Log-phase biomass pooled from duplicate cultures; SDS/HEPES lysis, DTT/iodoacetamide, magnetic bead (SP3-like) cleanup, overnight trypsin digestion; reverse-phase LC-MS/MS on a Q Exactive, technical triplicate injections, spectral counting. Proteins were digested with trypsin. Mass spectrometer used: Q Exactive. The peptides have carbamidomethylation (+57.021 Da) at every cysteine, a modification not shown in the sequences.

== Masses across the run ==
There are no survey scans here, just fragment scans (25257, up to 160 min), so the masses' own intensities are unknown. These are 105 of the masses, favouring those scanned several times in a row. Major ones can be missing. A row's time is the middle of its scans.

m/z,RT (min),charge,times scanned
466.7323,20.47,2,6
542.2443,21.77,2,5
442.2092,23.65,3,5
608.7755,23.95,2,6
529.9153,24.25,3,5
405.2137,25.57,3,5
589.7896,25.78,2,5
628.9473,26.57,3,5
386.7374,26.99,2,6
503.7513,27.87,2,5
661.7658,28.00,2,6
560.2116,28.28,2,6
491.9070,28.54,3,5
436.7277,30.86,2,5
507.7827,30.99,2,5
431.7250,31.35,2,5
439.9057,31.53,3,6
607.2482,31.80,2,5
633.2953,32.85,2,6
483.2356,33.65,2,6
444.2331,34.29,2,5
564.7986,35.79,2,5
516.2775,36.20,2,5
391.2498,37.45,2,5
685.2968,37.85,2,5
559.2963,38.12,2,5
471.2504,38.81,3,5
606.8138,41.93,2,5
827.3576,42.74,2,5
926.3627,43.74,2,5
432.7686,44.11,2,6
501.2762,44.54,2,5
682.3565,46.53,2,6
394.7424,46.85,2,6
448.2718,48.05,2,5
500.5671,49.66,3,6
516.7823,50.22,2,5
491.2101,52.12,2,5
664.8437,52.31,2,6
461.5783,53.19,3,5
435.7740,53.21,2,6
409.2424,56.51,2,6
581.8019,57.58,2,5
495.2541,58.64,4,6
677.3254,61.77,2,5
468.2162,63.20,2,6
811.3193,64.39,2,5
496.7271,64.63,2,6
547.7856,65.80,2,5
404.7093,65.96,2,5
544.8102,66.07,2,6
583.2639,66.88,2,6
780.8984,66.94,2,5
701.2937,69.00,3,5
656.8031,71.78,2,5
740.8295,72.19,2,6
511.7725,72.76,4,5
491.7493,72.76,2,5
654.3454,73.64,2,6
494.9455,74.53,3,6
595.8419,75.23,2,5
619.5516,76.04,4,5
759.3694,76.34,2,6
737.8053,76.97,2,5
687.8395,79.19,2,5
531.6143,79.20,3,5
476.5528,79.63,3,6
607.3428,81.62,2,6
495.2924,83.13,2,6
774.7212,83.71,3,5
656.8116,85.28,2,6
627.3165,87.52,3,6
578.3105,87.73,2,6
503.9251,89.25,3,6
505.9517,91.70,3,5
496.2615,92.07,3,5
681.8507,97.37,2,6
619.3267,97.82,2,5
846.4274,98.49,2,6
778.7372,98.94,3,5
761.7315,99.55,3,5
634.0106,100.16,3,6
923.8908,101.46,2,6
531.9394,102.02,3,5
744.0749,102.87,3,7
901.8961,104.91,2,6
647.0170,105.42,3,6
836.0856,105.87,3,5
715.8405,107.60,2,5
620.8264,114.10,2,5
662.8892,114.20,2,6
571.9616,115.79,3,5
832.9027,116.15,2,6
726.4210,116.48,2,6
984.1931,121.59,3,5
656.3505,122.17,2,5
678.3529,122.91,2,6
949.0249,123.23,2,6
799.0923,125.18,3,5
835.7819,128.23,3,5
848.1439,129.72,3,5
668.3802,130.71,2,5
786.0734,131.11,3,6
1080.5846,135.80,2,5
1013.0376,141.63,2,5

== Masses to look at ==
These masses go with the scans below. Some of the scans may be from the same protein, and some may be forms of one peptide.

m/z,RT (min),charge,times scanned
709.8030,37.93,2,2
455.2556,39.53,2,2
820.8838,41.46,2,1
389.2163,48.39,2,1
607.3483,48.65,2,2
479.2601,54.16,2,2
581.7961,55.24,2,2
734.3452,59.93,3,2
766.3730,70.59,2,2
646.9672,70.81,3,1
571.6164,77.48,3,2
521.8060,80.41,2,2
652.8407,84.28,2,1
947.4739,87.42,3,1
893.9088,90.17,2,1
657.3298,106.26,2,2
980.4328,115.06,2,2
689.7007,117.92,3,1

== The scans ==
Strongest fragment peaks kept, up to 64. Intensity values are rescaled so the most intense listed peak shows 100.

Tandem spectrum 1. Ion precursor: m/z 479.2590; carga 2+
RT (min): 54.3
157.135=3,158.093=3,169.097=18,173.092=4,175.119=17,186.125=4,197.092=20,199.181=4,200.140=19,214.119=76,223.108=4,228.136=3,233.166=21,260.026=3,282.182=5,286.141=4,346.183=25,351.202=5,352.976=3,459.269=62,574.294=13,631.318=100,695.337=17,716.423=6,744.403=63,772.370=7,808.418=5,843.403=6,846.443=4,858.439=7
Ranking: {"VNIGDLGGGR": "99%"}
Explained peaks:
y7 631.318
b2 214.119
y8 744.403
y5 459.269
y4 346.183
b2-NH3 197.092
int. NI-CO 200.140
y1 175.119
y6 574.294
y9 858.439
a2 186.125
int. IGD 286.141
int. NI 228.136
y1-NH3 158.093

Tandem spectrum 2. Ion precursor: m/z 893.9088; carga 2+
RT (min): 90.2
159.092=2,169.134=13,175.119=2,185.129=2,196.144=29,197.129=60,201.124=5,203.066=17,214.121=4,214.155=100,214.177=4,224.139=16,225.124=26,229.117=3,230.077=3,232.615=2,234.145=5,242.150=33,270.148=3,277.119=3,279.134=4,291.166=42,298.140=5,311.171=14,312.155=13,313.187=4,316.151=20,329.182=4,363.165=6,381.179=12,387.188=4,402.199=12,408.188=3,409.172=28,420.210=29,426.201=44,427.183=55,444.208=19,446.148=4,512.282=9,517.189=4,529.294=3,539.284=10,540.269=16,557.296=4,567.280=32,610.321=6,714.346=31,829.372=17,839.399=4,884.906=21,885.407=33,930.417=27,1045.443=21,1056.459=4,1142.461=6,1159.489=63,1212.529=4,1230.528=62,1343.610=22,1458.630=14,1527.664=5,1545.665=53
Ranking: {"QISDLANDTDFFEGSK": "99%"}
Explained peaks:
a2 214.155
y10 1159.489
y11 1230.528
b4-NH3 427.183
y14 1545.665
b4-H2O 426.201
y3 291.166
b2 242.150
prec-NH3 2+ 885.407
y5 567.280
y6 714.346
y4 420.210
y8 930.417
b2-NH3 225.124
y12 1343.610
y9 1045.443
prec-H2O 2+ 884.906
int. ISD 316.151
b4 444.208
int. SD 203.066
y7 829.372
b2-H2O 224.139
b5-NH3 540.269
b3-H2O 311.171
y13 1458.630
b3-NH3 312.155
y4-H2O 402.199
b5-H2O 539.284
b6-H2O 610.321
y10-NH3 1142.461
y2 234.145
int. IS 201.124
y14-H2O 1527.664
int. ISD-H2O 298.140
int. SDLA 387.188
y11-H2O 1212.529
b10-NH3 1056.459
b3 329.182
b5 557.296
a5 529.294
int. DL 229.117
int. FE 277.119
int. ND 230.077
int. LA 185.129

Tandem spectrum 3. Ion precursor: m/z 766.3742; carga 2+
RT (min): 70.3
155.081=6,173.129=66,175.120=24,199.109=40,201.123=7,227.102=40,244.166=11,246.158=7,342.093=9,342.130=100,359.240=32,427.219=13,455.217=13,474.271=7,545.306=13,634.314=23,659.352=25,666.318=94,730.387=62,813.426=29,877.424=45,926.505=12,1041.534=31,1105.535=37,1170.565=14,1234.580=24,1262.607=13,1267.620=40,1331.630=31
Ranking: {"SIPEDLM[Oxidation]ANADLAR": "99%"}
Explained peaks:
int. PED 342.130
y12 2+ 666.318
a2 173.129
y7 730.387
y8 877.424
int. PE 227.102
int. PE-CO 199.109
y10 1105.535
y3 359.240
y12 1331.630
y10-CH4SO 1041.534
y8-CH4SO 813.426
y6 659.352
y1 175.120
y11 1234.580
int. IPED 455.217
b4 427.219
y5 545.306
y9-CH4SO 926.505
y4 474.271
b2 201.123
y2 246.158

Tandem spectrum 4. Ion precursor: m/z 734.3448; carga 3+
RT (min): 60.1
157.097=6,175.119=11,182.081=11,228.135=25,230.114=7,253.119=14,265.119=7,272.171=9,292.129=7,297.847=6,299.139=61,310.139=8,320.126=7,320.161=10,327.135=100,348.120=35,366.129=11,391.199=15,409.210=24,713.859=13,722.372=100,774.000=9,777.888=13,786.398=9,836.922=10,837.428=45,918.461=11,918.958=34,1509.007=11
Ranking: {"DSYYTQPGSPYNEASIRPR": "90%"}
Explained peaks:
y13 2+ 722.372
b3-H2O 348.120
y14-NH3 2+ 777.888
y13-NH3 2+ 713.859
y16 2+ 918.461
y1 175.119
b3 366.129
y15 2+ 836.922
y14 2+ 786.398
y2 272.171

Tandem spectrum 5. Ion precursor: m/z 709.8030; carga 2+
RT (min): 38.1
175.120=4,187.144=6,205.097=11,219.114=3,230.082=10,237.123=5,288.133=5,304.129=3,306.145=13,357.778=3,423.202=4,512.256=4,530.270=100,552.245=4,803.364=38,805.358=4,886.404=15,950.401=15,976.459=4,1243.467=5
Ranking: {"FGTYM[Oxidation]GTDPSGNR": "99%"}
Explained peaks:
y5 530.270
y8 803.364
y9 950.401
y9-CH4SO 886.404
b3 306.145
b2 205.097
b3-H2O 288.133
y5-H2O 512.256
b5-CH4SO 552.245
y1 175.120

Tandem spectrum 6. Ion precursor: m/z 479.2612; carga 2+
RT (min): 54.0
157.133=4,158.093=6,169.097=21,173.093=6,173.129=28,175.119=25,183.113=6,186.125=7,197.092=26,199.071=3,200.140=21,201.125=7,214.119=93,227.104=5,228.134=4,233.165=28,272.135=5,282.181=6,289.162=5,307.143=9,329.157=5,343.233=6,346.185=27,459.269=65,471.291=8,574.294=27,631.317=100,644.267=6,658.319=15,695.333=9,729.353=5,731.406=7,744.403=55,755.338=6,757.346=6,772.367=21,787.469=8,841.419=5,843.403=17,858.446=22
Same precursor as scan 1 and at about the same time. The peaks in common include scan 1's b2, y1, y4, y5, y6, y7, y8 and y9.
Ranking: {"VNIGDLGGGR": "99%"}
Explained peaks:
y7 631.317
b2 214.119
y5 459.269
y8 744.403
y6 574.294
y4 346.185
b2-NH3 197.092
y1 175.119
y9 858.446
int. NI-CO 200.140
a2 186.125
y1-NH3 158.093
y9-NH3 841.419
y3-NH3 272.135
y4-NH3 329.157
y3 289.162
int. NI 228.134

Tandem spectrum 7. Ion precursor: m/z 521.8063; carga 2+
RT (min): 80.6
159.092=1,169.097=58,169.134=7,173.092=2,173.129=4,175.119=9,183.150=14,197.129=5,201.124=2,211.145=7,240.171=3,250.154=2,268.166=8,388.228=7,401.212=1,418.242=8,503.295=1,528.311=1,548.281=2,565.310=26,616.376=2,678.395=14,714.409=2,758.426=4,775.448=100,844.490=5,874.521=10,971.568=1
Ranking: {"APVPLFGSVR": "99%"}
Explained peaks:
y7 775.448
b2 169.097
y5 565.310
int. PL-CO 183.150
y6 678.395
y8 874.521
y1 175.119
y4 418.242
b3 268.166
int. PV-CO 169.134
y7 2+ 388.228
int. PL 211.145
int. PV 197.129
y7-NH3 758.426
a3 240.171
y5-NH3 548.281
b3-H2O 250.154
y9 971.568
y4-NH3 401.212

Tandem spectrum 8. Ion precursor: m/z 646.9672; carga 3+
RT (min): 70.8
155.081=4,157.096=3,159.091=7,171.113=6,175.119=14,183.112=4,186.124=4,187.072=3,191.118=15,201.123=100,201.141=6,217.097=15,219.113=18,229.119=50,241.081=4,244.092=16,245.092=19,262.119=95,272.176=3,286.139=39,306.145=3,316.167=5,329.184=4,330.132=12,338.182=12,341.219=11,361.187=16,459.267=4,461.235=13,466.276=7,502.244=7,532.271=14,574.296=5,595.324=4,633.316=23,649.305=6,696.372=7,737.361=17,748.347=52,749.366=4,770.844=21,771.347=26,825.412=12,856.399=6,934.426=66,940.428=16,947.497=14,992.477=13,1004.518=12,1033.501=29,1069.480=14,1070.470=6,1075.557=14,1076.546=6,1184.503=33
Ranking: not identified
A peptide near this m/z would explain some peaks: FNVWDTAGQEK, charge 2, m/z 647.81; its peaks: b2 262.119, b3 361.187, y4 461.235, y5 532.271, y6 633.316, y7 748.347, y8 934.426, y9 1033.501

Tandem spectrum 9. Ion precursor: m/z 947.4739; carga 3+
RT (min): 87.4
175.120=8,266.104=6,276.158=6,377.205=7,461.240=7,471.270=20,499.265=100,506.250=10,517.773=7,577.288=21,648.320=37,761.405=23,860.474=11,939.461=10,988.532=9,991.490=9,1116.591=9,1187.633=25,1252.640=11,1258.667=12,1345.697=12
Ranking: {"RGDAVPAGQSLAENESAAQQVIAAETEK": "99%"}
Explained peaks:
b5 499.265
y6 648.320
y11 1187.633
y7 761.405
y5 577.288
a5 471.270
y13 1345.697
y12 1258.667
b13 1252.640
y8 860.474
b10 939.461
y4 506.250
y9 988.532
y10 1116.591
y3 377.205
b10-H2O 2+ 461.240
b11-H2O 2+ 517.773
y2 276.158

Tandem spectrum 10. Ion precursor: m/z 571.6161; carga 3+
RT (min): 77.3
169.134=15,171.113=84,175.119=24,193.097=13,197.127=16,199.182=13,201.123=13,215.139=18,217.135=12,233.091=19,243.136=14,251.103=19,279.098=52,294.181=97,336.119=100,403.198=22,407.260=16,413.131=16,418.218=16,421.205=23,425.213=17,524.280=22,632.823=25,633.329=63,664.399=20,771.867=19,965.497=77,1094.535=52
Ranking: {"AVYDGLEGEDKEIFK": "99%"}
Explained peaks:
int. YDG 336.119
y2 294.181
b2 171.113
y8 965.497
int. YD 279.098
y9 1094.535
y11 2+ 632.823
y5 664.399
int. YD-CO 251.103
y13 2+ 771.867
int. LE-CO 215.139
y3 407.260
int. LE 243.136

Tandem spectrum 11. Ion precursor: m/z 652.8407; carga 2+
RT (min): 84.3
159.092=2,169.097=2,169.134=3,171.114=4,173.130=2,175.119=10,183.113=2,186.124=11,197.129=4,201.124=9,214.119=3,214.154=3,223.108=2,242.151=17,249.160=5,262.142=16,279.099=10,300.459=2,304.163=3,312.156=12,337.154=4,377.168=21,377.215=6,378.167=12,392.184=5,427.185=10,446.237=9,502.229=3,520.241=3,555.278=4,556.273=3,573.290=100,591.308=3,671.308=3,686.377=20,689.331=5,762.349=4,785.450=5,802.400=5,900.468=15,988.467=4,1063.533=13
Ranking: {"AGLYDVIPVDDK": "99%"}
Explained peaks:
y5 573.290
y3 377.168
y6 686.377
b3 242.151
y2 262.142
y8 900.468
y9 1063.533
int. PVD 312.156
int. YDV 378.167
int. PVDD 427.185
int. YD 279.099
int. LYD 392.184
y7 785.450
int. GL 171.114
y5-H2O 555.278
int. PV 197.129
b5-H2O 502.229
b5 520.241
int. PV-CO 169.134
a3 214.154

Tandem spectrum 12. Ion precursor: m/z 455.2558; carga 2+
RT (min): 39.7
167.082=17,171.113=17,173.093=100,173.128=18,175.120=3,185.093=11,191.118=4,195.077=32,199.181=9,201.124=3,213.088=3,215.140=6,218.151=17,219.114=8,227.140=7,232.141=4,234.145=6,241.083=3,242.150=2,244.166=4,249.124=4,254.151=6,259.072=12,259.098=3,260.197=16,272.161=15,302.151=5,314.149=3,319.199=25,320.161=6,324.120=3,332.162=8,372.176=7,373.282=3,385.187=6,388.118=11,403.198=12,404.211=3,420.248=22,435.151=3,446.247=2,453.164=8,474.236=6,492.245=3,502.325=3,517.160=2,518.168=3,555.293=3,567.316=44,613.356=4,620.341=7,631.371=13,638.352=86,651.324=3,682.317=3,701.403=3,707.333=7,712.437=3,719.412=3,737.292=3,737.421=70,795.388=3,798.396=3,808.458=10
Ranking: {"TAVAFTTAK": "99%"}
Explained peaks:
b2 173.093
y6 638.352
y7 737.421
y5 567.316
y3 319.199
y4 420.248
int. AV 171.113
y2 218.151
b3 272.161
y8 808.458
int. AF 219.114
y6-H2O 620.341
int. AFT 320.161
b3-H2O 254.151
int. AFT-H2O 302.151
int. FT 249.124
a3 244.166
int. AF-CO 191.118
y2-NH3 201.124
y7-H2O 719.412
prec-H2O 2+ 446.247
int. AVA 242.150

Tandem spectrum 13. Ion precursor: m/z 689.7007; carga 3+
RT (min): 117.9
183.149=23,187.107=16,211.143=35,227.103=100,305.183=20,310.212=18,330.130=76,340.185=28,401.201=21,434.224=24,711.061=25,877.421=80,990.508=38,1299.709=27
Ranking: {"VDDVPEIPLVLDNTLESAK": "90%"}
Explained peaks:
int. PE 227.103
y8 877.421
b3 330.130
y9 990.508
int. IP 211.143
int. PEI 340.185
y12 1299.709
y4 434.224
int. IP-CO 183.149
int. LESA 401.201
y3 305.183
int. PLV 310.212
a2 187.107

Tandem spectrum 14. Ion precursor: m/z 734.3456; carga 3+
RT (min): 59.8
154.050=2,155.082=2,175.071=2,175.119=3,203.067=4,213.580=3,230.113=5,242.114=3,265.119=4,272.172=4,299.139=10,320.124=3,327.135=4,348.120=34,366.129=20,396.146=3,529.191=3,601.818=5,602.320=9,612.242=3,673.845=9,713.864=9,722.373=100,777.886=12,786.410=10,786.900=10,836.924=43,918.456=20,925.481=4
The same precursor as scan 4 and at about the same time. Shared peaks include scan 4's b3, y1, y2, y13 2+, y15 2+ and y16 2+.
Ranking: {"DSYYTQPGSPYNEASIRPR": "99%"}
Explained peaks:
y13 2+ 722.373
y15 2+ 836.924
b3-H2O 348.120
y16 2+ 918.456
b3 366.129
y14-NH3 2+ 777.886
int. YY-CO 299.139
y12 2+ 673.845
y13-NH3 2+ 713.864
int. TQ 230.113
y10 2+ 601.818
b2 203.067
y2 272.172
int. YY 327.135
int. YT 265.119
y8-NH3 925.481
y1 175.119
b4 529.191
int. PGS 242.114
int. PG 155.082
a2 175.071

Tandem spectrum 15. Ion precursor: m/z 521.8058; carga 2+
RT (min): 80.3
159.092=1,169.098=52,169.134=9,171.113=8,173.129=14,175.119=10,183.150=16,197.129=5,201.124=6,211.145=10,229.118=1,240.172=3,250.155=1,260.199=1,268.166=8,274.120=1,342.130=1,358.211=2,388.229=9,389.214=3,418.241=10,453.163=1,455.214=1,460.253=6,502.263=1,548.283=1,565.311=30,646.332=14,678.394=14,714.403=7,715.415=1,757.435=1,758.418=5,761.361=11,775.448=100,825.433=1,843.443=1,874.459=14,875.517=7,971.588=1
Same precursor as scan 7 and at about the same time. The peaks in common include that scan's b2, b3, y1, y4, y5, y6, y7 and y7 2+.
Ranking: {"APVPLFGSVR": "99%"}
Explained peaks:
y7 775.448
b2 169.098
y5 565.311
int. PL-CO 183.150
y6 678.394
y4 418.241
int. PL 211.145
y1 175.119
y7 2+ 388.229
int. PV-CO 169.134
b3 268.166
y7-NH3 758.418
int. PV 197.129
a3 240.172
int. PLF 358.211
b3-H2O 250.155
y5-NH3 548.283
y7-H2O 757.435

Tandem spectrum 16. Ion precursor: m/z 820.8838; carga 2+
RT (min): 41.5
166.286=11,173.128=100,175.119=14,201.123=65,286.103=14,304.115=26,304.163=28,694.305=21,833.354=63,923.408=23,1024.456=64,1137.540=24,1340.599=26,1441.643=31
Ranking: {"TVTSDITTQTSSDER": "99%"}
Explained peaks:
a2 173.128
b2 201.123
y9 1024.456
y2 304.163
int. TSD 304.115
y10 1137.540
y8 923.408
y6 694.305
int. TSD-H2O 286.103
y1 175.119

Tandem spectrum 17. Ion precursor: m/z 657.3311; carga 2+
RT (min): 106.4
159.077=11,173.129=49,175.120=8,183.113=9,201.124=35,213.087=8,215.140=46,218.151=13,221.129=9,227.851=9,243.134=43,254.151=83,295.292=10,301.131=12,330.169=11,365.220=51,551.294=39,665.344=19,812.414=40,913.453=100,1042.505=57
Ranking: {"ASLETFNWFAK": "99%"}
Explained peaks:
y7 913.453
b3-H2O 254.151
y8 1042.505
y3 365.220
int. LE-CO 215.140
int. LE 243.134
y6 812.414
y4 551.294
y2-NH3 201.124
y5 665.344
y2 218.151
int. NW 301.131
int. SLE 330.169
b2 159.077

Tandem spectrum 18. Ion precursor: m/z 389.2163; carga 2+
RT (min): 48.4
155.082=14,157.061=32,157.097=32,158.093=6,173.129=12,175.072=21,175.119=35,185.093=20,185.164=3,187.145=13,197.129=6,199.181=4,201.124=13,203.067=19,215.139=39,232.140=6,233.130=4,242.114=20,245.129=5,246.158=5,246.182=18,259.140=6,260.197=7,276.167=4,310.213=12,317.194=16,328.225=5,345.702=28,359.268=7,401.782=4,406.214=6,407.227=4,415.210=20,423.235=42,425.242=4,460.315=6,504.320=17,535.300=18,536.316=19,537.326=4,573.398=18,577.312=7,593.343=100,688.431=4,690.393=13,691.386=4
Ranking: {"SPGIFTR": "99%"}
Explained peaks:
y5 593.343
y3 423.235
y1 175.119
a2 157.097
y6 2+ 345.702
b2 185.093
b3 242.114
y4 536.316
int. PG 155.082
y6 690.393
y1-NH3 158.093
y2-NH3 259.140
y3-NH3 406.214
y2 276.167

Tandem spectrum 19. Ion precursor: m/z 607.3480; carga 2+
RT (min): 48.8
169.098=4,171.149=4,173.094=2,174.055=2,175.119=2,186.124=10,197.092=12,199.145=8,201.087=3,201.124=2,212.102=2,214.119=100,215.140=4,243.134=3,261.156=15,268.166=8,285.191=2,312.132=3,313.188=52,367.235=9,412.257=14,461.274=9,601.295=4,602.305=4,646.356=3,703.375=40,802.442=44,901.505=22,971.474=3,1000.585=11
Ranking: unidentified

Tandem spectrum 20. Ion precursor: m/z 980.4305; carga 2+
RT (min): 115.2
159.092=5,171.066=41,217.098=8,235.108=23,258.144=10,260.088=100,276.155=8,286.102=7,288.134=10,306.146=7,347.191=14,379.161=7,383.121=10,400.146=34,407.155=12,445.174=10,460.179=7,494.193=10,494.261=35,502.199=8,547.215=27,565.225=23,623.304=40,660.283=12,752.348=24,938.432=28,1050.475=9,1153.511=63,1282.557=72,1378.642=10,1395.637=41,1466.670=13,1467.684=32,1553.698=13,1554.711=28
Ranking: {"SGDFSALESQWEEFAEK": "99%"}
Explained peaks:
b3 260.088
y10 1282.557
y9 1153.511
y11 1395.637
y5 623.304
y4 494.261
y7 938.432
b6-H2O 547.215
y6 752.348
int. FS 235.108
b6 565.225
y3 347.191
y12 1466.670
y13 1553.698
b4 407.155
int. FSA-H2O 288.134
b5 494.193
y2-H2O 258.144
int. WEE 445.174
y2 276.155
int. FS-H2O 217.098
a4 379.161
int. FSA 306.146
imm(W) 159.092

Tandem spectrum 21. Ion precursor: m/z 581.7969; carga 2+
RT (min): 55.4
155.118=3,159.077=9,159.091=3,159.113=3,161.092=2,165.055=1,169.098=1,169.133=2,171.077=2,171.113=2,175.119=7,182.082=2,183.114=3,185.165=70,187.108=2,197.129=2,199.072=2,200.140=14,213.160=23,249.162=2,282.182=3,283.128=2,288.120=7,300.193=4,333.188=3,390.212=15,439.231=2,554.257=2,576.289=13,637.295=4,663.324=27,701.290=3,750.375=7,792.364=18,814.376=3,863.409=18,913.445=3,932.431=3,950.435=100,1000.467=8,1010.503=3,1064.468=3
Ranking: {"LVSAESWGTGR": "99%"}
Explained peaks:
y9 950.435
a2 185.165
y6 663.324
b2 213.160
y7 792.364
y8 863.409
y4 390.212
y5 576.289
int. SA 159.077
y1 175.119
int. SAE 288.120
b3 300.193
y9-H2O 932.431
b3-H2O 282.182
y3 333.188
b9-H2O 913.445
imm(W) 159.091
int. VS-CO 159.113
int. VS 187.108
int. VS-H2O 169.098

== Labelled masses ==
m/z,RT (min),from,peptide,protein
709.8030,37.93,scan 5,FGTYM[Oxidation]GTDPSGNR,NADH dehydrogenase [ubiquinone] 1 alpha subcomplex subunit 12 (B8BWT6)
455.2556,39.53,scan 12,TAVAFTTAK,Uncharacterized protein (B8C8H0)
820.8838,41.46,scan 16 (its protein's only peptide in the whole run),TVTSDITTQTSSDER,Uncharacterized protein (B5YLK1) (rests on one peptide)
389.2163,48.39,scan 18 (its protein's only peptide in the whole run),SPGIFTR,Bicarbonate transporter-like transmembrane domain-containing protein (B8BQB7) (rests on one peptide)
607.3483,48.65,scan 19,unlabelled,-
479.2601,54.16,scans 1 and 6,VNIGDLGGGR,NADH dehydrogenase [ubiquinone] 1 alpha subcomplex subunit 12 (B8BWT6)
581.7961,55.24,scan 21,LVSAESWGTGR,RL4e
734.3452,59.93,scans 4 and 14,DSYYTQPGSPYNEASIRPR,NADH dehydrogenase [ubiquinone] 1 alpha subcomplex subunit 12 (B8BWT6)
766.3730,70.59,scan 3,SIPEDLM[Oxidation]ANADLAR,RL4e
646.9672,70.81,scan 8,unlabelled,-
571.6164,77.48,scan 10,AVYDGLEGEDKEIFK,"Ketol-acid reductoisomerase, chloroplastic (B8C486)"
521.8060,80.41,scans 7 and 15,APVPLFGSVR,Uncharacterized protein (B8C8H0)
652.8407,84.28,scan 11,AGLYDVIPVDDK,Glucosylceramidase (B8CG66)
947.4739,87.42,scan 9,RGDAVPAGQSLAENESAAQQVIAAETEK,Uncharacterized protein (B8C018)
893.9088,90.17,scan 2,QISDLANDTDFFEGSK,Uncharacterized protein (B8C018)
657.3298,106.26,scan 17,ASLETFNWFAK,Uncharacterized protein (B8C018)
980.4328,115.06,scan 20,SGDFSALESQWEEFAEK,Uncharacterized protein (B8C8H0)
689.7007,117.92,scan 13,VDDVPEIPLVLDNTLESAK,RL4e

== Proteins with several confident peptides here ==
- Scans 1, 4, 5, 6 and 14: 3 peptides of NADH dehydrogenase [ubiquinone] 1 alpha subcomplex subunit 12 (THAPSDRAFT_21599, B8BWT6, Thalassiosira pseudonana). These scans cover residues 36-48 and 159-187 of its 244 residues.
- Scans 2, 9 and 17: 3 peptides of Uncharacterized protein (THAPSDRAFT_4700, B8C018, Thalassiosira pseudonana). These scans cover residues 102-129, 214-224 and 270-285 of its 330 residues.
- Scans 3, 13 and 21: 3 peptides of RL4e, ribosomal protein 4e 60S large ribosomal subunit (RL4e, B8C239, Thalassiosira pseudonana). These scans cover residues 59-69, 142-160 and 268-281 of its 378 residues.
- Scans 7, 12, 15 and 20: 3 peptides of Uncharacterized protein (THAPSDRAFT_24034, B8C8H0, Thalassiosira pseudonana). These scans cover residues 63-81 and 176-192 of its 221 residues.